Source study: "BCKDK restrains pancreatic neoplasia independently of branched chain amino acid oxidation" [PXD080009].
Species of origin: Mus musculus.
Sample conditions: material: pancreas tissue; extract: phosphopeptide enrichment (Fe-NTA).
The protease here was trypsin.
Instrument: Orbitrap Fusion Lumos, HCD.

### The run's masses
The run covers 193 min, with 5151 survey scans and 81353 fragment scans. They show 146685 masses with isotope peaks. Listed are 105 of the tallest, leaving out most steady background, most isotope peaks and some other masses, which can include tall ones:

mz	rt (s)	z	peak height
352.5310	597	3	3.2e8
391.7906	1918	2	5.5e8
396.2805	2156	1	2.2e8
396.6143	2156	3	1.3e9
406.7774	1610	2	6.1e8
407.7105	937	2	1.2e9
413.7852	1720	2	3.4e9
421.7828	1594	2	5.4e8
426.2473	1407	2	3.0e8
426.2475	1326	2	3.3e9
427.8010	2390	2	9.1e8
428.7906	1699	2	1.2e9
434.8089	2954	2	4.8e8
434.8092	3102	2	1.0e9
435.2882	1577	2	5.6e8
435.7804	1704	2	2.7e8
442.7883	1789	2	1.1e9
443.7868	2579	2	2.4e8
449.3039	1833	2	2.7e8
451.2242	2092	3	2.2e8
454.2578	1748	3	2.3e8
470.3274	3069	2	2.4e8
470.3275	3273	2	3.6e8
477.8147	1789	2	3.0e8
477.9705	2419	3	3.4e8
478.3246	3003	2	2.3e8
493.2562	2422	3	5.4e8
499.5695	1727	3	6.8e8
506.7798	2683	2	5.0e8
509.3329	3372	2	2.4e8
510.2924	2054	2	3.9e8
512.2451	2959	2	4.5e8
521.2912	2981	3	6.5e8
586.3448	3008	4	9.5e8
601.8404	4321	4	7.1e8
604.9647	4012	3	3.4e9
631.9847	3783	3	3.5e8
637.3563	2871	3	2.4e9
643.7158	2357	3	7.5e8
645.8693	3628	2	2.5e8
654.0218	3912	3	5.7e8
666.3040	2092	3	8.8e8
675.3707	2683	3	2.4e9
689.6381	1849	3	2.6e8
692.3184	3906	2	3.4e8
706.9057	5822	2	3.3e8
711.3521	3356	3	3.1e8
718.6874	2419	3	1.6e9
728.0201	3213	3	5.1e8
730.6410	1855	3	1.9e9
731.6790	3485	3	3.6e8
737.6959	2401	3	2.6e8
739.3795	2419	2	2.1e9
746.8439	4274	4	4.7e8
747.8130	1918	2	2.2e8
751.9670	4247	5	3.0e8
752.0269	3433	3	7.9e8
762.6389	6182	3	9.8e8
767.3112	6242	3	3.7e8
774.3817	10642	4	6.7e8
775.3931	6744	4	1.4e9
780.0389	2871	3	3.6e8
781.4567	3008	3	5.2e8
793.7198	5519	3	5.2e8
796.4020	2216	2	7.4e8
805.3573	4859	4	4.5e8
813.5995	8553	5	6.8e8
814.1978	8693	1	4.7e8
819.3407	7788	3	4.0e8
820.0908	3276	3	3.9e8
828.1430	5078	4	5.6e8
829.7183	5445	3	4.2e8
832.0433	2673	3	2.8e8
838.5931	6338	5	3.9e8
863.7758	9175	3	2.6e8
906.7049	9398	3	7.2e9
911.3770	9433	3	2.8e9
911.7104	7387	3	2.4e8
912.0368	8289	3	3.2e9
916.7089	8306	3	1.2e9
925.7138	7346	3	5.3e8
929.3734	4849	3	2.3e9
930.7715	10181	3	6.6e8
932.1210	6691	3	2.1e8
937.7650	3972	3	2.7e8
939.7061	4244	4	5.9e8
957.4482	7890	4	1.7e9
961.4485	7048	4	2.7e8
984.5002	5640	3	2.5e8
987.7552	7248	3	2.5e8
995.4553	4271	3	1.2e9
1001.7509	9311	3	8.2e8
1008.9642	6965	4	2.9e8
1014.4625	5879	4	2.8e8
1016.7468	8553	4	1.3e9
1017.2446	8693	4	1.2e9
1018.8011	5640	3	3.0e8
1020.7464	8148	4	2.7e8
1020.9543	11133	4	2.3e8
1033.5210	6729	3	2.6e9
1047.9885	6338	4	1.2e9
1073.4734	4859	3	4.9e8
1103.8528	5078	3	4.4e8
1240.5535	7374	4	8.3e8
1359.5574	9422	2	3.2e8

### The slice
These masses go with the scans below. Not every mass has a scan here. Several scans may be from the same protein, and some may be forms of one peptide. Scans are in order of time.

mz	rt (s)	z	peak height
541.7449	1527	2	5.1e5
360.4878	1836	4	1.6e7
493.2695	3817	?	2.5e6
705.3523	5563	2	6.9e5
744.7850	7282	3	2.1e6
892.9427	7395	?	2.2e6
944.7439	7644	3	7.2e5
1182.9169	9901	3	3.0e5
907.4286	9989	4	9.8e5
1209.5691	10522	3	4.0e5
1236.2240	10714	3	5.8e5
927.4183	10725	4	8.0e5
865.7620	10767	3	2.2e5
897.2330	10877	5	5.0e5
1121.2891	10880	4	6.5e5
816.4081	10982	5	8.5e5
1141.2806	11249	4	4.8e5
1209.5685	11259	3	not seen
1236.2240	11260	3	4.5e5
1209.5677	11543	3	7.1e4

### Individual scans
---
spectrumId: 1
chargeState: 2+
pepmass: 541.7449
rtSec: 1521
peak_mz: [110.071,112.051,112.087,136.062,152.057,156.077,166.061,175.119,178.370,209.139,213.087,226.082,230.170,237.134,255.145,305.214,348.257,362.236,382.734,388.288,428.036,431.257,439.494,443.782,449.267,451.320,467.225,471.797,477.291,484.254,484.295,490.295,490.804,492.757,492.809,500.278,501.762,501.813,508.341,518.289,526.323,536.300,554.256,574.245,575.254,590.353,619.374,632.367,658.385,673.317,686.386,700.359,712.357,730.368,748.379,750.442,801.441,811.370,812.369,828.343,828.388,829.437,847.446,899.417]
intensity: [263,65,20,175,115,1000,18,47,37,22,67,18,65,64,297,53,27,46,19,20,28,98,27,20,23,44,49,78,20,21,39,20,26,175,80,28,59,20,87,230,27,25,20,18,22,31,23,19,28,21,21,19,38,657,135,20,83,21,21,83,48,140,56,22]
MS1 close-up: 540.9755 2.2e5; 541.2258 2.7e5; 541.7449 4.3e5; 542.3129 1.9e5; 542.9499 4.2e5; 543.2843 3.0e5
Proposed peptides: {"[+304.2071]-GSS[+79.9663]PDVH": "fair", "[+304.2071]-GS[+79.9663]SPDVH": "speculative"}
These differ only in where the modification sits.
Source protein: Caveolae-associated protein 1 (Cavin1, O54724)
Peak identities for the first candidate: 110.071 (Imm-H) | 156.077 (y1) | 213.087 (internal PD) | 237.134 (y2-H2O) | 255.145 (y2) | 305.214 (cleaved tag) | 362.236 (b1) | 431.257 (b2-H2O) | 449.267 (b2) | 467.225 (y4) | 492.757 (p-H3PO4 2+) | 518.289 (b3-H3PO4) | 730.368 (b5-H3PO4) | 828.343 (b5) | 829.437 (b6-H3PO4)

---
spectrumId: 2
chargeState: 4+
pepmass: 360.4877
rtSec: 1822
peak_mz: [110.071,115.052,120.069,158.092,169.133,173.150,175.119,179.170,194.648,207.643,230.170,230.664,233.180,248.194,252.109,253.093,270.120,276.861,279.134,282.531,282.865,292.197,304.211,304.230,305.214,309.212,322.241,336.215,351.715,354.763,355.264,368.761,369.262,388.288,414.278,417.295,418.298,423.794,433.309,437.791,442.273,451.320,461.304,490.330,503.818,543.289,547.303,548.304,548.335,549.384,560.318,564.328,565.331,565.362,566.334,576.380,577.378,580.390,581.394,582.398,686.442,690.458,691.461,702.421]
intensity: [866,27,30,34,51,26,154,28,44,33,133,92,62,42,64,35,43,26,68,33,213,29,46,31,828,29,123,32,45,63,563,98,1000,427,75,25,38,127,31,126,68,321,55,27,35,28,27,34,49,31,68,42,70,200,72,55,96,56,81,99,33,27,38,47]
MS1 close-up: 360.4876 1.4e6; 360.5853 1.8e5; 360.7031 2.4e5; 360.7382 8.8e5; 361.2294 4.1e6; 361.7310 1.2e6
Proposed peptides: unknown

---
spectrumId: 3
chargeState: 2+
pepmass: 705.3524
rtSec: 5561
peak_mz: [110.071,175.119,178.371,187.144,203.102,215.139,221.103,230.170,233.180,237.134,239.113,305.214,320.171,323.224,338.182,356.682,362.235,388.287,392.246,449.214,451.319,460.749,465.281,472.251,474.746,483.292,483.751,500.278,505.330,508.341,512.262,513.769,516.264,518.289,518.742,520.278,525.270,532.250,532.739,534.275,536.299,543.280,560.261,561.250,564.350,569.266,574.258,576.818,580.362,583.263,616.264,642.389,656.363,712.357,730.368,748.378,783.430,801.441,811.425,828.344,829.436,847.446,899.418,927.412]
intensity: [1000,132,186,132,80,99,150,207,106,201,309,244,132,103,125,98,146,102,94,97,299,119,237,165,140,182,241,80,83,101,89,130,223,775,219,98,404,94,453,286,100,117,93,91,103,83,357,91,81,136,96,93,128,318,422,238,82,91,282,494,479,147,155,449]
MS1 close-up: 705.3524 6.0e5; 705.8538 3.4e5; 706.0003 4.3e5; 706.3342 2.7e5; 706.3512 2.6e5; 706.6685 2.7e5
Proposed peptides: {"[+304.2071]-GSS[+79.9663]PDVHTLL": "fair", "[+304.2071]-GS[+79.9663]SPDVHTLL": "speculative"}
These differ only in where the modification sits.
Source protein: Caveolae-associated protein 1 (Cavin1, O54724)
Peak identities for the first candidate: 110.071 (Imm-H) | 187.144 (internal TL-CO) | 215.139 (internal TL) | 221.103 (internal HT-H2O) | 237.134 (internal VH) | 239.113 (internal HT) | 305.214 (cleaved tag) | 320.171 (internal VHT-H2O) | 338.182 (internal VHT) | 362.235 (b1) | 449.214 (internal PDVH) | 465.281 (y4-H2O) | 483.292 (y4) | 483.751 (b7-H3PO4 2+) | 518.289 (b3-H3PO4) | 532.739 (b7 2+) | 534.275 (b8-H3PO4 2+) | 564.350 (y5-H2O) | 574.258 (b8-H2O 2+) | 583.263 (b8 2+) | 616.264 (b3) | 656.363 (p-H3PO4 2+) | 730.368 (b5-H3PO4) | 828.344 (b5) | 829.436 (b6-H3PO4) | 899.418 (a6) | 927.412 (b6)

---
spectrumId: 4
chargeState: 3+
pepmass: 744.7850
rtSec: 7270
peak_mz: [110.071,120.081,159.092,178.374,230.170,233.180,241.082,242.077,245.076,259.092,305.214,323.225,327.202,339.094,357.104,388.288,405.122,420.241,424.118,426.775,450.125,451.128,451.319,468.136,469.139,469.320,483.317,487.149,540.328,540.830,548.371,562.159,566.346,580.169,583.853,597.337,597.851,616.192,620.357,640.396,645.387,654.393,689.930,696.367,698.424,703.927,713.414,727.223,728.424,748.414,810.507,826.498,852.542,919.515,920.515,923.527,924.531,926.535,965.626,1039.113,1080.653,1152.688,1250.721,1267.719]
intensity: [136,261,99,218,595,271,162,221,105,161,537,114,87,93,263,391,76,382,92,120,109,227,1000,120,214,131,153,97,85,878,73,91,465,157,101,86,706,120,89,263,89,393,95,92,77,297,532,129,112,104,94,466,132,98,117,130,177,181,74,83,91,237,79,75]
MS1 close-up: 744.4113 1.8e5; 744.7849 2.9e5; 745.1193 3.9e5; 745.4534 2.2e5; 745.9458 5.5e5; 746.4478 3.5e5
Proposed peptides: {"[+304.2071]-DK[+304.2071]LNNLVLFDK[+304.2071] via the M+1 peak": "fair"}
Source protein: Small ribosomal subunit protein eS25 (Rps25, P62852), if the peptide is right
Peak identities: 120.081 (Imm-F) | 305.214 (cleaved tag) | 327.202 (internal NLV) | 420.241 (b1) | 426.775 (b2 2+) | 451.319 (y1) | 483.317 (b3 2+) | 566.346 (y2) | 645.387 (b6-NH3 2+) | 713.414 (y3) | 826.498 (y4) | 852.542 (b2) | 965.626 (b3) | 1152.688 (y7)

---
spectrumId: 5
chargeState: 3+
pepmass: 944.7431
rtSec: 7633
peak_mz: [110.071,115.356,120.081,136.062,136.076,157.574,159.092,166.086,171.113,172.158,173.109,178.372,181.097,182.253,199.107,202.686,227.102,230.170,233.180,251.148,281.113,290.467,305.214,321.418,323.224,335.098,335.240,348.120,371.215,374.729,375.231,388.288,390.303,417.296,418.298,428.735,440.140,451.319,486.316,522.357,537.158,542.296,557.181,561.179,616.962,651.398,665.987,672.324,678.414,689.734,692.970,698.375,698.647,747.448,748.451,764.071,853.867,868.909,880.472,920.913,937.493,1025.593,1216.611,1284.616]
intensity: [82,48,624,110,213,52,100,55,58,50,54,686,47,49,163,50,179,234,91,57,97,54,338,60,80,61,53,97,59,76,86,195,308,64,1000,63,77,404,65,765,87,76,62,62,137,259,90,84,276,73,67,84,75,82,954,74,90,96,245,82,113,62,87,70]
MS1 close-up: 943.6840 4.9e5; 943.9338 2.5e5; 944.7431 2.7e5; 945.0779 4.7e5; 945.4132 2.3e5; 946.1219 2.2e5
Proposed peptides: {"[+304.2071]-LPYSDGYS[+79.9663]DAS[+79.9663]DDSFPEAK[+304.2071]": "tentative", "[+304.2071]-LPYSDGYS[+79.9663]DASDDS[+79.9663]FPEAK[+304.2071]": "speculative", "[+304.2071]-LPYSDGYSDAS[+79.9663]DDS[+79.9663]FPEAK[+304.2071]": "speculative", "[+304.2071]-LPYSDGY[+79.9663]S[+79.9663]DASDDSFPEAK[+304.2071]": "speculative"}
These differ only in where the modification sits.
Source protein: CTP synthase 2 (Ctps2, P70303)
Peak identities for the first candidate: 120.081 (Imm-F) | 136.076 (Imm-Y) | 199.107 (internal PE-CO) | 227.102 (internal PE) | 305.214 (cleaved tag) | 374.729 (y4 2+) | 390.303 (a1) | 418.298 (b1) | 451.319 (y1) | 522.357 (y2) | 651.398 (y3) | 678.414 (b3) | 748.451 (y4) | 880.472 (b5) | 937.493 (b6) | 1284.616 (b9-H3PO4)

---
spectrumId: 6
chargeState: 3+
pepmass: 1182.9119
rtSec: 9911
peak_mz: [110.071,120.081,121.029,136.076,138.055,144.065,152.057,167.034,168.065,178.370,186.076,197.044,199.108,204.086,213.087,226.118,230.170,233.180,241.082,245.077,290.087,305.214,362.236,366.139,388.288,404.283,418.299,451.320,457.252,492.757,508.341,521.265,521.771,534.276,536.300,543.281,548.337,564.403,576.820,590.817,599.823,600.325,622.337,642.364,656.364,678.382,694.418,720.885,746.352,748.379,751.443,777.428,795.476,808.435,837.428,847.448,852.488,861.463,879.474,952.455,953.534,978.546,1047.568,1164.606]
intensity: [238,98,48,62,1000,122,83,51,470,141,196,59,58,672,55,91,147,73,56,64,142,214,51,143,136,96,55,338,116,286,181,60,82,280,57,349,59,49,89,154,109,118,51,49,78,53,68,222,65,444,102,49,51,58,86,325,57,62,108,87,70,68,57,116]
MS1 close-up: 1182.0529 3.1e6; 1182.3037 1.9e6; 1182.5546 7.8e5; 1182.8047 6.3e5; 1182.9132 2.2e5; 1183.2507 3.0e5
Proposed peptides: {"[+304.2071]-GSSPDVHTLLEITEESDAVLVDK[+304.2071]S[+79.9663]DSD": "fair", "[+304.2071]-GSSPDVHTLLEITEESDAVLVDK[+304.2071]SDS[+79.9663]D": "speculative"}
These differ only in where the modification sits.
Source protein: Caveolae-associated protein 1 (Cavin1, O54724)
Peak identities for the first candidate: 110.071 (Imm-H) | 305.214 (cleaved tag) | 362.236 (b1) | 492.757 (b7 2+) | 534.276 (b8-H2O 2+) | 536.300 (b3) | 543.281 (b8 2+) | 590.817 (b9-H2O 2+) | 599.823 (b9 2+) | 600.325 (b9 2+ isotope) | 656.364 (b10 2+) | 720.885 (b11 2+) | 748.379 (b5) | 777.428 (b12 2+) | 837.428 (y5-H3PO4) | 847.448 (b6) | 952.455 (y6-H3PO4) | 1164.606 (y8-H3PO4)

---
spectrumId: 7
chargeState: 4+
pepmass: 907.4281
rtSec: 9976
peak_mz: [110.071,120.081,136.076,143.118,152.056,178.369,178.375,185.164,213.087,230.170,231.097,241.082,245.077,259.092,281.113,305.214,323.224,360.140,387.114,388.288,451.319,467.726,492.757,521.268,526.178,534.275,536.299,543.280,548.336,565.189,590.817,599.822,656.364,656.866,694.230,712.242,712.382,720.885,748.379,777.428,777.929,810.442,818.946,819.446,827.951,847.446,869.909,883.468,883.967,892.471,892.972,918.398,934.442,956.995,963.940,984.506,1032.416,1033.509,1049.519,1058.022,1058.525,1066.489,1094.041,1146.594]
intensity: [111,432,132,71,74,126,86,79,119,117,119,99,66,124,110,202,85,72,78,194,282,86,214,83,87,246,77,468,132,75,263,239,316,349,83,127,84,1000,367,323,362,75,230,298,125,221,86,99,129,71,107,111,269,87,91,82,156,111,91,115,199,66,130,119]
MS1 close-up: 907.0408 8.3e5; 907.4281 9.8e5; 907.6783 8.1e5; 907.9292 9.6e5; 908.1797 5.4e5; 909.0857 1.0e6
Proposed peptides: {"[+304.2071]-GSSPDVHTLLEITEESDAVLVDK[+304.2071]S[+79.9663]DS[+79.9663]D": "firm"}
Source protein: Caveolae-associated protein 1 (Cavin1, O54724)
Peak identities: 110.071 (Imm-H) | 213.087 (internal PD) | 231.097 (internal TE) | 241.082 (internal EE-H2O) | 259.092 (internal EE) | 305.214 (cleaved tag) | 360.140 (internal TEE) | 492.757 (b7 2+) | 534.275 (b8-H2O 2+) | 536.299 (b3) | 543.280 (b8 2+) | 548.336 (internal DK[+304.2071]) | 590.817 (b9-H2O 2+) | 599.822 (b9 2+) | 656.364 (b10 2+) | 656.866 (b10 2+ isotope) | 720.885 (b11 2+) | 748.379 (b5) | 777.428 (b12 2+) | 777.929 (b12 2+ isotope) | 818.946 (b13-H2O 2+) | 819.446 (a6) | 827.951 (b13 2+) | 847.446 (b6) | 883.468 (b14-H2O 2+) | 883.967 (b14-H2O 2+ isotope) | 892.471 (b14 2+) | 892.972 (b14 2+ isotope) | 956.995 (b15 2+) | 984.506 (b7) | 1032.416 (y6-H3PO4) | 1058.022 (b17 2+) | 1058.525 (b17 2+ isotope)

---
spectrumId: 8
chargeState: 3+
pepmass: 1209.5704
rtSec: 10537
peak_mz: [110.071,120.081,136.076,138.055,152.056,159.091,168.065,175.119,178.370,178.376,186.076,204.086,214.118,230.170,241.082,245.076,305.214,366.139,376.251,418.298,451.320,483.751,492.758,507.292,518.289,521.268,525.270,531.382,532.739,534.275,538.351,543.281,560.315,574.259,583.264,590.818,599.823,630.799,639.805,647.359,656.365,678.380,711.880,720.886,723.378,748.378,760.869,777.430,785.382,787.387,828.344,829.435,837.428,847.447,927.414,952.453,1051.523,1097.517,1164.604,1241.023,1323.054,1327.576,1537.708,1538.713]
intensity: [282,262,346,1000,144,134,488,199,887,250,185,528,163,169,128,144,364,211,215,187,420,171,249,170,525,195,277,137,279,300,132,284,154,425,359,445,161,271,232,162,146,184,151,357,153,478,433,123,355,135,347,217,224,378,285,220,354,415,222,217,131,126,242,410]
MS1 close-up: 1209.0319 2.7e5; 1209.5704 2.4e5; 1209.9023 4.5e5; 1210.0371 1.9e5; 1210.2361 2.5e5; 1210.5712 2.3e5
Proposed peptides: {"[+304.2071]-GSS[+79.9663]PDVHTLLEITEESDAVLVDK[+304.2071]S[+79.9663]DSD": "speculative", "[+304.2071]-GSS[+79.9663]PDVHTLLEITEESDAVLVDK[+304.2071]SDS[+79.9663]D": "speculative", "[+304.2071]-GSSPDVHT[+79.9663]LLEITEESDAVLVDK[+304.2071]S[+79.9663]DSD": "speculative", "[+304.2071]-GSSPDVHT[+79.9663]LLEITEESDAVLVDK[+304.2071]SDS[+79.9663]D": "speculative"}
These differ only in where the modification sits.
Source protein: Caveolae-associated protein 1 (Cavin1, O54724), if the peptide is right
Peak identities for the first candidate: 110.071 (Imm-H) | 305.214 (cleaved tag) | 483.751 (b7-H3PO4 2+) | 518.289 (b3-H3PO4) | 532.739 (b7 2+) | 534.275 (b8-H3PO4 2+) | 574.259 (b8-H2O 2+) | 583.264 (b8 2+) | 590.818 (b9-H3PO4 2+) | 630.799 (b9-H2O 2+) | 639.805 (b9 2+) | 647.359 (b10-H3PO4 2+) | 711.880 (b11-H3PO4 2+) | 760.869 (b11 2+) | 828.344 (b5) | 829.435 (b6-H3PO4) | 837.428 (y5-H3PO4) | 927.414 (b6) | 952.453 (y6-H3PO4) | 1051.523 (y7-H3PO4) | 1164.604 (y8-H3PO4)

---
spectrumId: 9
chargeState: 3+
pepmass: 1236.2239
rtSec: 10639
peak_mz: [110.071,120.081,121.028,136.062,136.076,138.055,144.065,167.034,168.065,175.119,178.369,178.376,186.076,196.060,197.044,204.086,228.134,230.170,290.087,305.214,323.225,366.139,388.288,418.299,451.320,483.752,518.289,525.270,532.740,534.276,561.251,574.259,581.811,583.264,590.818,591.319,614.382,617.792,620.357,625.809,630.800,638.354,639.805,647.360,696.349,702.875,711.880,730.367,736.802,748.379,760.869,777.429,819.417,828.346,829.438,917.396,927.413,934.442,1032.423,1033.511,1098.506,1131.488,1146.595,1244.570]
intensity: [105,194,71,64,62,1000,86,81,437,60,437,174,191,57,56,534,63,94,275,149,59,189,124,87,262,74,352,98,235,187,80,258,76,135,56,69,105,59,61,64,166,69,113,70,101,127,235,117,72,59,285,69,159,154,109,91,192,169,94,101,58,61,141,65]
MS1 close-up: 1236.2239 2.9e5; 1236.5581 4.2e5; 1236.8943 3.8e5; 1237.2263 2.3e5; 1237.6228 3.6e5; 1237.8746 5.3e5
Relative to scan 7, the neutral mass is about 79.97 Da heavier. Shifted by that mass, divided by the ion's charge: scan 7's b5 to 828.346, b6 to 927.413, b7 2+ to 532.740, b8 2+ to 583.264, b9 2+ to 639.805.
Proposed peptides: {"[+304.2071]-GSS[+79.9663]PDVHTLLEITEESDAVLVDK[+304.2071]S[+79.9663]DS[+79.9663]D": "fair", "[+304.2071]-GS[+79.9663]SPDVHTLLEITEESDAVLVDK[+304.2071]S[+79.9663]DS[+79.9663]D": "speculative"}
These differ only in where the modification sits.
Source protein: Caveolae-associated protein 1 (Cavin1, O54724)
Peak identities for the first candidate: 110.071 (Imm-H) | 305.214 (cleaved tag) | 483.752 (b7-H3PO4 2+) | 518.289 (b3-H3PO4) | 532.740 (b7 2+) | 534.276 (b8-H3PO4 2+) | 574.259 (b8-H2O 2+) | 583.264 (b8 2+) | 590.818 (b9-H3PO4 2+) | 591.319 (b9-H3PO4 2+ isotope) | 630.800 (b9-H2O 2+) | 639.805 (b9 2+) | 647.360 (b10-H3PO4 2+) | 696.349 (b10 2+) | 711.880 (b11-H3PO4 2+) | 730.367 (b5-H3PO4) | 760.869 (b11 2+) | 828.346 (b5) | 829.438 (b6-H3PO4) | 917.396 (y5-H3PO4) | 927.413 (b6) | 1032.423 (y6-H3PO4) | 1131.488 (y7-H3PO4) | 1244.570 (y8-H3PO4)

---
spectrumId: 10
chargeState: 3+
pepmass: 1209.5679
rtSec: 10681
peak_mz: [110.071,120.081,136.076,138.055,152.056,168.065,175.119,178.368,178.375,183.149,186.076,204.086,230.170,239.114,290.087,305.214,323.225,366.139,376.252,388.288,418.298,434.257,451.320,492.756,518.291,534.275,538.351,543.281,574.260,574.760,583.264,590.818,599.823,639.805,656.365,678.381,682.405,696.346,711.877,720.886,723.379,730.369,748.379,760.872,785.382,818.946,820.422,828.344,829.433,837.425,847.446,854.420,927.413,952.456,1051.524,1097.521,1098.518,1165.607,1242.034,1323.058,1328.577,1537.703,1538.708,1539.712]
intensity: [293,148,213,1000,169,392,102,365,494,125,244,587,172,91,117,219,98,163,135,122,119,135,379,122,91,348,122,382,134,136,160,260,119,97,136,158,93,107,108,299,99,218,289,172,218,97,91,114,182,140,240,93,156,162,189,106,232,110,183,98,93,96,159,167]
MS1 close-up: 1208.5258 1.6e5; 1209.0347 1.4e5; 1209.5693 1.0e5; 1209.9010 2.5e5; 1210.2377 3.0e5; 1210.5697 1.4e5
Proposed peptides: {"[+304.2071]-GSS[+79.9663]PDVHTLLEITEESDAVLVDK[+304.2071]S[+79.9663]DSD": "tentative", "[+304.2071]-GSS[+79.9663]PDVHTLLEITEESDAVLVDK[+304.2071]SDS[+79.9663]D": "speculative", "[+304.2071]-GS[+79.9663]SPDVHTLLEITEESDAVLVDK[+304.2071]S[+79.9663]DSD": "speculative", "[+304.2071]-GS[+79.9663]SPDVHTLLEITEESDAVLVDK[+304.2071]SDS[+79.9663]D": "speculative"}
These differ only in where the modification sits.
Source protein: Caveolae-associated protein 1 (Cavin1, O54724)
Peak identities for the first candidate: 110.071 (Imm-H) | 305.214 (cleaved tag) | 518.291 (b3-H3PO4) | 534.275 (b8-H3PO4 2+) | 574.260 (b8-H2O 2+) | 574.760 (b8-H2O 2+ isotope) | 583.264 (b8 2+) | 590.818 (b9-H3PO4 2+) | 639.805 (b9 2+) | 696.346 (b10 2+) | 711.877 (b11-H3PO4 2+) | 730.369 (b5-H3PO4) | 760.872 (b11 2+) | 818.946 (b13-H3PO4 2+) | 828.344 (b5) | 829.433 (b6-H3PO4) | 837.425 (y5-H3PO4) | 927.413 (b6) | 952.456 (y6-H3PO4) | 1051.524 (y7-H3PO4)

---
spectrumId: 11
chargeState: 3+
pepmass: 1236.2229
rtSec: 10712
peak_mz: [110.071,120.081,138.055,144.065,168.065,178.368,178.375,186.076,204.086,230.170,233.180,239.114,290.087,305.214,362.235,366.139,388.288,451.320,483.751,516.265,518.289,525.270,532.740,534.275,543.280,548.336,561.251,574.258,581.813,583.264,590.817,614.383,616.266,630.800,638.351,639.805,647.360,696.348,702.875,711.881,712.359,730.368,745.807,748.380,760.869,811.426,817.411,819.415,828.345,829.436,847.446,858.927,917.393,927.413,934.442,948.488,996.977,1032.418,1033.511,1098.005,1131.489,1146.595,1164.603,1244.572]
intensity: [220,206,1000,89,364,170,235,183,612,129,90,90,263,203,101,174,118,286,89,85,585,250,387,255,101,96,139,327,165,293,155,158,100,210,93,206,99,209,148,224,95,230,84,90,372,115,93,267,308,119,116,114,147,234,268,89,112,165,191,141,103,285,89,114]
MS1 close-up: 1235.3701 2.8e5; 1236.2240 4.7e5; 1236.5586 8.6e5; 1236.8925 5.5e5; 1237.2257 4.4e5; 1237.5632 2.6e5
Relative to scan 7, this peptide measures about 79.96 Da heavier. Shifted by that mass, divided by the ion's charge: that scan's b3 to 616.266, b5 to 828.345, b6 to 927.413, b7 2+ to 532.740, b8 2+ to 583.264.
Proposed peptides: {"[+304.2071]-GSS[+79.9663]PDVHTLLEITEESDAVLVDK[+304.2071]S[+79.9663]DS[+79.9663]D": "good", "[+304.2071]-GS[+79.9663]SPDVHTLLEITEESDAVLVDK[+304.2071]S[+79.9663]DS[+79.9663]D": "speculative"}
These differ only in where the modification sits.
Source protein: Caveolae-associated protein 1 (Cavin1, O54724)
Peak identities for the first candidate: 110.071 (Imm-H) | 239.114 (internal HT) | 305.214 (cleaved tag) | 362.235 (b1) | 483.751 (b7-H3PO4 2+) | 518.289 (b3-H3PO4) | 532.740 (b7 2+) | 534.275 (b8-H3PO4 2+) | 548.336 (internal DK[+304.2071]) | 574.258 (b8-H2O 2+) | 583.264 (b8 2+) | 590.817 (b9-H3PO4 2+) | 616.266 (b3) | 630.800 (b9-H2O 2+) | 639.805 (b9 2+) | 647.360 (b10-H3PO4 2+) | 696.348 (b10 2+) | 711.881 (b11-H3PO4 2+) | 730.368 (b5-H3PO4) | 760.869 (b11 2+) | 817.411 (b12 2+) | 828.345 (b5) | 829.436 (b6-H3PO4) | 858.927 (b13-H2O 2+) | 917.393 (y5-H3PO4) | 927.413 (b6) | 996.977 (b15 2+) | 1032.418 (y6-H3PO4) | 1098.005 (b17 2+) | 1131.489 (y7-H3PO4) | 1244.572 (y8-H3PO4)

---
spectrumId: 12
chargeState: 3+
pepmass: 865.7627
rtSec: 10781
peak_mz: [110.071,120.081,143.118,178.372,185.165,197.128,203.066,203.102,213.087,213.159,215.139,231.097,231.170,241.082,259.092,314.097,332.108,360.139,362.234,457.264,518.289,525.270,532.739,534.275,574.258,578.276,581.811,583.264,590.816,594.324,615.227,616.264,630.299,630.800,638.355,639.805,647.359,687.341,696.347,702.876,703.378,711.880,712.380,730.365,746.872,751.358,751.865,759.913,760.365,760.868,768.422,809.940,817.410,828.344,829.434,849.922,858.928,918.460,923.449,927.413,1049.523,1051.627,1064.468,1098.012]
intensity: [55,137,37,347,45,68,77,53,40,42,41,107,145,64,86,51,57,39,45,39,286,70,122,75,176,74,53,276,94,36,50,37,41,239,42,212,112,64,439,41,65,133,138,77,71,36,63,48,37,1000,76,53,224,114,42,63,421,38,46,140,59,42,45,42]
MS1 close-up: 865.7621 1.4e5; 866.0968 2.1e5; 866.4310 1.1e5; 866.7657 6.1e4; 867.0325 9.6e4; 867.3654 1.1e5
Relative to scan 11, this peptide measures about 1111.38 Da lighter. Shared peaks include that scan's b6, b7 2+, b8 2+, b9 2+, b10 2+, b11 2+, b12 2+ and b17 2+.
Proposed peptides: {"[+304.2071]-GSS[+79.9663]PDVHTLLEITEESDAVLV": "fair", "[+304.2071]-GS[+79.9663]SPDVHTLLEITEESDAVLV": "speculative"}
These differ only in where the modification sits.
Source protein: Caveolae-associated protein 1 (Cavin1, O54724)
Peak identities for the first candidate: 110.071 (Imm-H) | 197.128 (internal TL-H2O) | 203.066 (internal SD) | 203.102 (internal TE-CO) | 213.087 (internal PD) | 213.159 (y2-H2O) | 215.139 (internal TL) | 231.097 (internal TE) | 231.170 (y2) | 241.082 (internal EE-H2O) | 259.092 (internal EE) | 314.097 (internal ESD-H2O) | 332.108 (internal ESD) | 360.139 (internal TEE) | 362.234 (b1) | 457.264 (internal TLLE) | 518.289 (b3-H3PO4) | 532.739 (b7 2+) | 534.275 (b8-H3PO4 2+) | 574.258 (b8-H2O 2+) | 583.264 (b8 2+) | 590.816 (b9-H3PO4 2+) | 616.264 (b3) | 630.800 (b9-H2O 2+) | 639.805 (b9 2+) | 647.359 (b10-H3PO4 2+) | 687.341 (b10-H2O 2+) | 696.347 (b10 2+) | 711.880 (b11-H3PO4 2+) | 712.380 (b11-H3PO4 2+ isotope) | 730.365 (b5-H3PO4) | 751.865 (b11-H2O 2+) | 760.868 (b11 2+) | 768.422 (b12-H3PO4 2+) | 817.410 (b12 2+) | 828.344 (b5) | 829.434 (b6-H3PO4) | 858.928 (b13-H2O 2+) | 923.449 (b14-H2O 2+) | 927.413 (b6) | 1064.468 (b7) | 1098.012 (b17 2+)

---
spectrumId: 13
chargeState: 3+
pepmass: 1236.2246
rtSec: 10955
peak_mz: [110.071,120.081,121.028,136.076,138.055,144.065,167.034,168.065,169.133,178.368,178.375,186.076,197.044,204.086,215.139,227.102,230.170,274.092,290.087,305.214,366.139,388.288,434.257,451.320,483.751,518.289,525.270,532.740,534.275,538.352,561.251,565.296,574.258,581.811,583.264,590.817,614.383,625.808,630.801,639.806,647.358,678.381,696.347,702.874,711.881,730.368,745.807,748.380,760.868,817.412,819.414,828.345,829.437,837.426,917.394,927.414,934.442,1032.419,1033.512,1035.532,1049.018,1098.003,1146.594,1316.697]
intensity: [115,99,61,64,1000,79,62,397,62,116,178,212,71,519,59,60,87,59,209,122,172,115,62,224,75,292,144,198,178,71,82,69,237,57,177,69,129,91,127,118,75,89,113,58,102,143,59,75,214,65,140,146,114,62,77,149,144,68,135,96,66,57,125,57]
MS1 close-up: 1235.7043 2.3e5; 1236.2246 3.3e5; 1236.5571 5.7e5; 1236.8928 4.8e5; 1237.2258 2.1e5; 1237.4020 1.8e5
The same precursor as scan 11, but 4 min later. Shared peaks include that scan's b6, b7 2+, b8 2+, b9 2+, b10 2+, b11 2+, b12 2+ and b17 2+.
Proposed peptides: {"[+304.2071]-GSS[+79.9663]PDVHTLLEITEESDAVLVDK[+304.2071]S[+79.9663]DS[+79.9663]D": "fair", "[+304.2071]-GS[+79.9663]SPDVHTLLEITEESDAVLVDK[+304.2071]S[+79.9663]DS[+79.9663]D": "speculative"}
These differ only in where the modification sits.
Source protein: Caveolae-associated protein 1 (Cavin1, O54724)
Peak identities for the first candidate: 110.071 (Imm-H) | 305.214 (cleaved tag) | 483.751 (b7-H3PO4 2+) | 518.289 (b3-H3PO4) | 532.740 (b7 2+) | 534.275 (b8-H3PO4 2+) | 574.258 (b8-H2O 2+) | 583.264 (b8 2+) | 590.817 (b9-H3PO4 2+) | 630.801 (b9-H2O 2+) | 639.806 (b9 2+) | 647.358 (b10-H3PO4 2+) | 696.347 (b10 2+) | 711.881 (b11-H3PO4 2+) | 730.368 (b5-H3PO4) | 760.868 (b11 2+) | 817.412 (b12 2+) | 828.345 (b5) | 829.437 (b6-H3PO4) | 917.394 (y5-H3PO4) | 927.414 (b6) | 1032.419 (y6-H3PO4) | 1049.018 (b17-H3PO4 2+) | 1098.003 (b17 2+)

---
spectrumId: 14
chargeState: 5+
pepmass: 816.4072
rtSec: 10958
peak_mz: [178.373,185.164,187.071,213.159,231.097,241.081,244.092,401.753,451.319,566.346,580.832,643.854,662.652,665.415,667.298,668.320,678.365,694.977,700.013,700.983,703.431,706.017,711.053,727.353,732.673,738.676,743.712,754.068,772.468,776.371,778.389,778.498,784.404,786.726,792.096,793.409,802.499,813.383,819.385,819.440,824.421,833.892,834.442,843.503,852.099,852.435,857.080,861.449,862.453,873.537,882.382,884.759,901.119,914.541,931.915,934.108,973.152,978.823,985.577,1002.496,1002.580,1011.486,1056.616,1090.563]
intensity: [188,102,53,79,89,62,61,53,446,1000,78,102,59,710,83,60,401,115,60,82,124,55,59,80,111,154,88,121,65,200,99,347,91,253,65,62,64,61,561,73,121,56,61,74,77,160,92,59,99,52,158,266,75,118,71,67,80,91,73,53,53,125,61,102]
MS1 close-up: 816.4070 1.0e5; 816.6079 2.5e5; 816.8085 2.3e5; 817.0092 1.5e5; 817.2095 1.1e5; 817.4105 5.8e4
Proposed peptides: {"[+304.2071]-GEATDLLRGS[+79.9663]S[+79.9663]PDVHTLLEITEESDAVLVDK[+304.2071]": "good"}
Source protein: Caveolae-associated protein 1 (Cavin1, O54724)
Peak identities: 185.164 (internal VL-CO) | 187.071 (internal DA) | 213.159 (internal VL) | 231.097 (internal TE) | 451.319 (y1) | 566.346 (y2) | 580.832 (b8 2+) | 643.854 (b10-H3PO4 2+) | 665.415 (y3) | 667.298 (b15 3+) | 700.983 (b16 3+) | 727.353 (b11-H3PO4 2+) | 738.676 (b17 3+) | 776.371 (b18 3+) | 778.389 (b5) | 778.498 (y4) | 819.385 (b19 3+) | 857.080 (b20 3+) | 882.382 (b13 2+) | 931.915 (b14 2+)

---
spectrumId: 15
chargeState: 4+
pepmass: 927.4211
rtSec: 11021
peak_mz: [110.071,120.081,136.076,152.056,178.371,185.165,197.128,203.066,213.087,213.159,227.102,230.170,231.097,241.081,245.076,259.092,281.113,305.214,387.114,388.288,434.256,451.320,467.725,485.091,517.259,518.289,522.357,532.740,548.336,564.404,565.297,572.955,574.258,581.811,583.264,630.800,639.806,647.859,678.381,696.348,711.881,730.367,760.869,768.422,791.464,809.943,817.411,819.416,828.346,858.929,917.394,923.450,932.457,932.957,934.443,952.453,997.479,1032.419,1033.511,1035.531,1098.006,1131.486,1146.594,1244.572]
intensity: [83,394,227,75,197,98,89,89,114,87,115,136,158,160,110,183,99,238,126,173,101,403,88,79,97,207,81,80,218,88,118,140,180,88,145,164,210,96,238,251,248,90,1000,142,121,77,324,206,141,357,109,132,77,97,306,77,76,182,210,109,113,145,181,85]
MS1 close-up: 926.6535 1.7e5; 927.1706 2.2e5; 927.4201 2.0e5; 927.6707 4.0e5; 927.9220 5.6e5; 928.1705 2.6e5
The same neutral mass as scan 11, in a different charge state, but 5 min later. Shared peaks include scan 11's b5, b7 2+, b8 2+, b9 2+, b10 2+, b11 2+, b12 2+ and b17 2+.
Proposed peptides: {"[+304.2071]-GSS[+79.9663]PDVHTLLEITEESDAVLVDK[+304.2071]S[+79.9663]DS[+79.9663]D": "good", "[+304.2071]-GS[+79.9663]SPDVHTLLEITEESDAVLVDK[+304.2071]S[+79.9663]DS[+79.9663]D": "speculative"}
These differ only in where the modification sits.
Source protein: Caveolae-associated protein 1 (Cavin1, O54724)
Peak identities for the first candidate: 110.071 (Imm-H) | 185.165 (internal VL-CO) | 203.066 (y2-H3PO4) | 213.087 (internal PD) | 213.159 (internal VL) | 231.097 (internal TE) | 241.081 (internal EE-H2O) | 259.092 (internal EE) | 305.214 (cleaved tag) | 485.091 (y4-H3PO4) | 518.289 (b3-H3PO4) | 532.740 (b7 2+) | 548.336 (internal DK[+304.2071]) | 574.258 (b8-H2O 2+) | 583.264 (b8 2+) | 630.800 (b9-H2O 2+) | 639.806 (b9 2+) | 696.348 (b10 2+) | 711.881 (b11-H3PO4 2+) | 730.367 (b5-H3PO4) | 760.869 (b11 2+) | 768.422 (b12-H3PO4 2+) | 817.411 (b12 2+) | 828.346 (b5) | 858.929 (b13-H2O 2+) | 917.394 (y5-H3PO4) | 923.450 (b14-H2O 2+) | 932.457 (b14 2+) | 932.957 (b14 2+ isotope) | 1032.419 (y6-H3PO4) | 1098.006 (b17 2+) | 1131.486 (y7-H3PO4) | 1244.572 (y8-H3PO4)

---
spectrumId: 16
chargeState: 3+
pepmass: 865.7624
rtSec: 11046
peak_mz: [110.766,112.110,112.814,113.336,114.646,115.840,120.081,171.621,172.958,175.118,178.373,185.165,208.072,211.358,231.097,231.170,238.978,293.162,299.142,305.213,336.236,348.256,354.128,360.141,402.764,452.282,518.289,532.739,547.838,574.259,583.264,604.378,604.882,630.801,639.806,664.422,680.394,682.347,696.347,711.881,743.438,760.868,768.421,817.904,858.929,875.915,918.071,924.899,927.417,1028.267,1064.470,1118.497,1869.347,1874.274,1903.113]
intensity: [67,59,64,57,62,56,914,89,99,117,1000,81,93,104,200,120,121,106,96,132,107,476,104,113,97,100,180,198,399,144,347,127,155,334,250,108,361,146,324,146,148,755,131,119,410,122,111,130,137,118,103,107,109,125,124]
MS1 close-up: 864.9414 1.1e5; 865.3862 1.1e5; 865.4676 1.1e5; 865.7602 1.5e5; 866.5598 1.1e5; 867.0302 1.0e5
Compared with scan 11, the neutral mass is about 1111.38 Da lighter. Shared peaks include scan 11's b6, b7 2+, b8 2+, b9 2+, b10 2+ and b11 2+.
Proposed peptides: {"[+304.2071]-GSS[+79.9663]PDVHTLLEITEESDAVLV": "fair", "[+304.2071]-GS[+79.9663]SPDVHTLLEITEESDAVLV": "speculative"}
These differ only in where the modification sits.
Source protein: Caveolae-associated protein 1 (Cavin1, O54724)
Peak identities for the first candidate: 231.170 (y2) | 305.213 (cleaved tag) | 360.141 (internal TEE) | 518.289 (b3-H3PO4) | 532.739 (b7 2+) | 574.259 (b8-H2O 2+) | 583.264 (b8 2+) | 630.801 (b9-H2O 2+) | 639.806 (b9 2+) | 696.347 (b10 2+) | 711.881 (b11-H3PO4 2+) | 760.868 (b11 2+) | 768.421 (b12-H3PO4 2+) | 858.929 (b13-H2O 2+) | 927.417 (b6) | 1064.470 (b7)

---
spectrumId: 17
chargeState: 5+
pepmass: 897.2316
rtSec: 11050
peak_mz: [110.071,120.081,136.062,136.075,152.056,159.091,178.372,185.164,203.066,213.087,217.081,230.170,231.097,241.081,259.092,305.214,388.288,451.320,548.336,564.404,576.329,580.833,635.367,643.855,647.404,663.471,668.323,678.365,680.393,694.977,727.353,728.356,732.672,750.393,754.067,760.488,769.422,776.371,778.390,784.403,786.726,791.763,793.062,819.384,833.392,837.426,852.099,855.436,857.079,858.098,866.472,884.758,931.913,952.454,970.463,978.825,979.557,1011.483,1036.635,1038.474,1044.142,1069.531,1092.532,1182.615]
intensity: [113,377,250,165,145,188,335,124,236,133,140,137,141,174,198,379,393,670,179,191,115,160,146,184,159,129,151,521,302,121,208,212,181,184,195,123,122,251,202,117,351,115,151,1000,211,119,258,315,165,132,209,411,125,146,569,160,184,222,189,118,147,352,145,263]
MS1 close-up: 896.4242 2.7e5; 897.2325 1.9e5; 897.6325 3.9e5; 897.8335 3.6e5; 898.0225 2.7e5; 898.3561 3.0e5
Compared with scan 14, this peptide measures about 404.12 Da heavier. Shared peaks include that scan's b5, b8 2+, b14 2+, b18 3+, b19 3+ and b20 3+. Shifted by that mass: scan 14's y1 to 855.436 (y5 here), y2 to 970.463 (y6 here), y3 to 1069.531 (y7 here), y4 to 1182.615 (y8 here).
Proposed peptides: {"[+304.2071]-GEATDLLRGS[+79.9663]S[+79.9663]PDVHTLLEITEESDAVLVDK[+304.2071]SDSD": "good"}
Source protein: Caveolae-associated protein 1 (Cavin1, O54724)
Peak identities: 110.071 (Imm-H) | 203.066 (y2-H2O) | 305.214 (cleaved tag) | 580.833 (b8 2+) | 635.367 (internal DK[+304.2071]S) | 643.855 (b10-H3PO4 2+) | 647.404 (internal VDK[+304.2071]) | 727.353 (b11-H3PO4 2+) | 750.393 (a5) | 760.488 (internal LVDK[+304.2071]) | 776.371 (b18 3+) | 778.390 (b5) | 819.384 (b19 3+) | 833.392 (b13-H3PO4 2+) | 837.426 (y5-H2O) | 855.436 (y5) | 857.079 (b20 3+) | 931.913 (b14 2+) | 952.454 (y6-H2O) | 970.463 (y6) | 1044.142 (b25 3+) | 1069.531 (y7) | 1182.615 (y8)

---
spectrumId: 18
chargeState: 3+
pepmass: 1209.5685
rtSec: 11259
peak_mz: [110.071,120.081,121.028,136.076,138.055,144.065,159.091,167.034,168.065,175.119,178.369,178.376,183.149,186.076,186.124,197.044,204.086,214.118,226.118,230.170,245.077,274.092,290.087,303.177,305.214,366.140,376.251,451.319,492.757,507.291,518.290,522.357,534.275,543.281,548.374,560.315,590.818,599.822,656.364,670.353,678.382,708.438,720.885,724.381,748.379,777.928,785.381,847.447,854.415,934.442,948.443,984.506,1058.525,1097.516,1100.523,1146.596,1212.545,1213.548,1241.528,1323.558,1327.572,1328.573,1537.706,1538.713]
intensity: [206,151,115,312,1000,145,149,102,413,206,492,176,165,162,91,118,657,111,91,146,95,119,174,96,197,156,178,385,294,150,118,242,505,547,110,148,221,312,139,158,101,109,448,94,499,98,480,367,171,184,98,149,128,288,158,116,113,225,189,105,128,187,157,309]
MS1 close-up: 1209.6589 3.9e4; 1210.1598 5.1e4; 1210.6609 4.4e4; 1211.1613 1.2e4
Proposed peptides: {"[+304.2071]-GSSPDVHTLLEITEES[+79.9663]DAVLVDK[+304.2071]S[+79.9663]DSD": "speculative", "[+304.2071]-GSSPDVHTLLEITEESDAVLVDK[+304.2071]S[+79.9663]DS[+79.9663]D": "speculative", "[+304.2071]-GSSPDVHTLLEITEES[+79.9663]DAVLVDK[+304.2071]SDS[+79.9663]D": "speculative", "[+304.2071]-GSSPDVHTLLEIT[+79.9663]EESDAVLVDK[+304.2071]S[+79.9663]DSD": "speculative"}
These differ only in where the modification sits.
Source protein: Caveolae-associated protein 1 (Cavin1, O54724), if the peptide is right
Peak identities for the first candidate: 110.071 (Imm-H) | 305.214 (cleaved tag) | 492.757 (b7 2+) | 518.290 (b3-H2O) | 534.275 (b8-H2O 2+) | 543.281 (b8 2+) | 590.818 (b9-H2O 2+) | 599.822 (b9 2+) | 656.364 (b10 2+) | 720.885 (b11 2+) | 748.379 (b5) | 847.447 (b6) | 984.506 (b7)

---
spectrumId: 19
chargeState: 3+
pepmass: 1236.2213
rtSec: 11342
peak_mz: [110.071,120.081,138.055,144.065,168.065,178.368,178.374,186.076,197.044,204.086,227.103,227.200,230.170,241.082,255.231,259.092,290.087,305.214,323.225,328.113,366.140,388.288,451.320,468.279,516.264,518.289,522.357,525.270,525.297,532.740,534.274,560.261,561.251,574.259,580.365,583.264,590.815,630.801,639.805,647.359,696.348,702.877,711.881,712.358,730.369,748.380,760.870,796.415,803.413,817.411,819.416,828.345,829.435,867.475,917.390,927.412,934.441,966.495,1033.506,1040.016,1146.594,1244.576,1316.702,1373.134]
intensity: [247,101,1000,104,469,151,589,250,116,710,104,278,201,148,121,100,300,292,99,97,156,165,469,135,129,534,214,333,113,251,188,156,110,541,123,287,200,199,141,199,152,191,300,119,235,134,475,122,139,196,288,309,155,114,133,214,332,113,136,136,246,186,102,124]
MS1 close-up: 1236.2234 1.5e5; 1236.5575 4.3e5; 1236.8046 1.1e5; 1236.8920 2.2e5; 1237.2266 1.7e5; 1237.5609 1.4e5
Same precursor as scan 11, but 10 min later. The peaks in common include scan 11's b5, b6, b7 2+, b8 2+, b9 2+, b10 2+, b11 2+ and b12 2+.
Proposed peptides: {"[+304.2071]-GSS[+79.9663]PDVHTLLEITEESDAVLVDK[+304.2071]S[+79.9663]DS[+79.9663]D": "fair", "[+304.2071]-GS[+79.9663]SPDVHTLLEITEESDAVLVDK[+304.2071]S[+79.9663]DS[+79.9663]D": "speculative"}
These differ only in where the modification sits.
Source protein: Caveolae-associated protein 1 (Cavin1, O54724)
Peak identities for the first candidate: 110.071 (Imm-H) | 305.214 (cleaved tag) | 518.289 (b3-H3PO4) | 532.740 (b7 2+) | 534.274 (b8-H3PO4 2+) | 574.259 (b8-H2O 2+) | 583.264 (b8 2+) | 590.815 (b9-H3PO4 2+) | 630.801 (b9-H2O 2+) | 639.805 (b9 2+) | 647.359 (b10-H3PO4 2+) | 696.348 (b10 2+) | 711.881 (b11-H3PO4 2+) | 730.369 (b5-H3PO4) | 760.870 (b11 2+) | 817.411 (b12 2+) | 828.345 (b5) | 829.435 (b6-H3PO4) | 917.390 (y5-H3PO4) | 927.412 (b6) | 966.495 (b7-H3PO4) | 1244.576 (y8-H3PO4)

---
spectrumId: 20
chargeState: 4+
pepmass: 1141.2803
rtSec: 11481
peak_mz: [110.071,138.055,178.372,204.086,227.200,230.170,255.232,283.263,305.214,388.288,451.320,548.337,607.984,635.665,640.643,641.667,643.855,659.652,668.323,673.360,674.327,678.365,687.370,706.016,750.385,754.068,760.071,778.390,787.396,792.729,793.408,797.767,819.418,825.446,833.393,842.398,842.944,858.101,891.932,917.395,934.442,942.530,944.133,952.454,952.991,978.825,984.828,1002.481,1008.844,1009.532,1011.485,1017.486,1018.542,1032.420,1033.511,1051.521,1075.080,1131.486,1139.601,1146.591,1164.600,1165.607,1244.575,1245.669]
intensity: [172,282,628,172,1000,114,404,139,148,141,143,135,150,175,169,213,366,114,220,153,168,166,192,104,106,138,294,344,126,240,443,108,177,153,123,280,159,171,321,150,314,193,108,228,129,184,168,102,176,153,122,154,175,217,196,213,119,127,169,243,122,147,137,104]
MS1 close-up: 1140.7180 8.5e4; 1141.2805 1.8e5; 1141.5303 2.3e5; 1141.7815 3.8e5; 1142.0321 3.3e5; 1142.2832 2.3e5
Proposed peptides: {"[+304.2071]-GEATDLLRGS[+79.9663]SPDVHTLLEITEESDAVLVDK[+304.2071]S[+79.9663]DS[+79.9663]D": "tentative", "[+304.2071]-GEATDLLRGSS[+79.9663]PDVHTLLEITEESDAVLVDK[+304.2071]S[+79.9663]DS[+79.9663]D": "speculative"}
These differ only in where the modification sits.
Source protein: Caveolae-associated protein 1 (Cavin1, O54724), if the peptide is right
Peak identities for the first candidate: 110.071 (Imm-H) | 305.214 (cleaved tag) | 640.643 (b15 3+) | 643.855 (b10-H3PO4 2+) | 674.327 (b16 3+) | 687.370 (b11-H3PO4 2+) | 778.390 (b5) | 792.729 (b19 3+) | 793.408 (b13-H3PO4 2+) | 833.393 (b13-H2O 2+) | 842.398 (b13 2+) | 842.944 (b14-H3PO4 2+) | 891.932 (b14 2+) | 917.395 (y5-H3PO4) | 1002.481 (b16-NH3 2+) | 1017.486 (b25 3+) | 1018.542 (b17-H3PO4 2+) | 1032.420 (y6-H3PO4) | 1075.080 (b18-H3PO4 2+) | 1131.486 (y7-H3PO4) | 1139.601 (b19-H3PO4 2+) | 1244.575 (y8-H3PO4)

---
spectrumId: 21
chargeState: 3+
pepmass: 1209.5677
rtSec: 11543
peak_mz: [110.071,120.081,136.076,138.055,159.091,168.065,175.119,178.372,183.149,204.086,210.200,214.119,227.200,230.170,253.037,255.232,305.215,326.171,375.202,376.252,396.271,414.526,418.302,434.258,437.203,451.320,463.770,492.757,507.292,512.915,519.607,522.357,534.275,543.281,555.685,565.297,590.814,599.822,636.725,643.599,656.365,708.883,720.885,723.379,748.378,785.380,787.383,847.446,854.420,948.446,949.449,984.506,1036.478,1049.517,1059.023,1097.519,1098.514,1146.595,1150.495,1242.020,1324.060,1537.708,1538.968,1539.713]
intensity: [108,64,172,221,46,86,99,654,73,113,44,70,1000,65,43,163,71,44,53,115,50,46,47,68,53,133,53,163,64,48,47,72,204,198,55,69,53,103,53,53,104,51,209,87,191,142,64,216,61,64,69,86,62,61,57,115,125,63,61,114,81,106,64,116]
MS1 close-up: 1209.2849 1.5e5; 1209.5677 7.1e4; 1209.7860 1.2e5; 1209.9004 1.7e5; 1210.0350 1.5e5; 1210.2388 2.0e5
Proposed peptides: {"[+304.2071]-GSSPDVHTLLEITEESDAVLVDK[+304.2071]S[+79.9663]DS[+79.9663]D": "speculative", "[+304.2071]-GSSPDVHTLLEITEES[+79.9663]DAVLVDK[+304.2071]S[+79.9663]DSD": "speculative", "[+304.2071]-GSSPDVHTLLEITEES[+79.9663]DAVLVDK[+304.2071]SDS[+79.9663]D": "speculative", "[+304.2071]-GSSPDVHTLLEIT[+79.9663]EESDAVLVDK[+304.2071]S[+79.9663]DSD": "speculative"}
These differ only in where the modification sits.
Source protein: Caveolae-associated protein 1 (Cavin1, O54724), if the peptide is right
Peak identities for the first candidate: 110.071 (Imm-H) | 305.215 (cleaved tag) | 492.757 (b7 2+) | 534.275 (b8-H2O 2+) | 543.281 (b8 2+) | 590.814 (b9-H2O 2+) | 599.822 (b9 2+) | 656.365 (b10 2+) | 720.885 (b11 2+) | 748.378 (b5) | 847.446 (b6) | 984.506 (b7)

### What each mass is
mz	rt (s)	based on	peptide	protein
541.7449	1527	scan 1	[+304.2071]-GSS[+79.9663]PDVH (site uncertain)	Cavin1
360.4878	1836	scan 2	not assigned	-
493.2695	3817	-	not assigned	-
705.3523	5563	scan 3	[+304.2071]-GSS[+79.9663]PDVHTLL (site uncertain)	Cavin1
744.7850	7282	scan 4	[+304.2071]-DK[+304.2071]LNNLVLFDK[+304.2071] via the M+1 peak (uncertain)	Rps25, if the peptide is right
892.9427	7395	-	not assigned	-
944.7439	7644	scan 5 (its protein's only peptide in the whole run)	[+304.2071]-LPYSDGYS[+79.9663]DAS[+79.9663]DDSFPEAK[+304.2071] (site uncertain)	Ctps2 (rests on one peptide)
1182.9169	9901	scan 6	[+304.2071]-GSSPDVHTLLEITEESDAVLVDK[+304.2071]S[+79.9663]DSD (site uncertain)	Cavin1
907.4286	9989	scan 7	[+304.2071]-GSSPDVHTLLEITEESDAVLVDK[+304.2071]S[+79.9663]DS[+79.9663]D	Cavin1
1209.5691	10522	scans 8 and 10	[+304.2071]-GSS[+79.9663]PDVHTLLEITEESDAVLVDK[+304.2071]S[+79.9663]DSD (site uncertain)	Cavin1
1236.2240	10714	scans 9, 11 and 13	[+304.2071]-GSS[+79.9663]PDVHTLLEITEESDAVLVDK[+304.2071]S[+79.9663]DS[+79.9663]D (site uncertain)	Cavin1
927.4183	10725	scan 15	[+304.2071]-GSS[+79.9663]PDVHTLLEITEESDAVLVDK[+304.2071]S[+79.9663]DS[+79.9663]D (site uncertain)	Cavin1
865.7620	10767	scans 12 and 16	[+304.2071]-GSS[+79.9663]PDVHTLLEITEESDAVLV (site uncertain)	Cavin1
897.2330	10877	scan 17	[+304.2071]-GEATDLLRGS[+79.9663]S[+79.9663]PDVHTLLEITEESDAVLVDK[+304.2071]SDSD	Cavin1
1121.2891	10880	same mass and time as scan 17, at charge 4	[+304.2071]-GEATDLLRGS[+79.9663]S[+79.9663]PDVHTLLEITEESDAVLVDK[+304.2071]SDSD	Cavin1
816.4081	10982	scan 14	[+304.2071]-GEATDLLRGS[+79.9663]S[+79.9663]PDVHTLLEITEESDAVLVDK[+304.2071]	Cavin1
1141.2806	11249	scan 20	[+304.2071]-GEATDLLRGS[+79.9663]SPDVHTLLEITEESDAVLVDK[+304.2071]S[+79.9663]DS[+79.9663]D (uncertain)	Cavin1, if the peptide is right
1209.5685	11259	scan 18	[+304.2071]-GSSPDVHTLLEITEES[+79.9663]DAVLVDK[+304.2071]S[+79.9663]DSD (only a guess)	Cavin1, if the peptide is right
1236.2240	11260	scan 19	[+304.2071]-GSS[+79.9663]PDVHTLLEITEESDAVLVDK[+304.2071]S[+79.9663]DS[+79.9663]D (site uncertain)	Cavin1
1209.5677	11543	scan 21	[+304.2071]-GSSPDVHTLLEITEESDAVLVDK[+304.2071]S[+79.9663]DS[+79.9663]D (only a guess)	Cavin1, if the peptide is right

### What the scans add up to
- Scans 1, 3, 6, 7, 9, 10, 11, 12, 13, 14, 15, 16, 17 and 19: 6 peptides of Caveolae-associated protein 1 (Cavin1, O54724). These scans cover residues 358-392 of its 392 residues. Scans 8, 18, 20 and 21 may belong here too.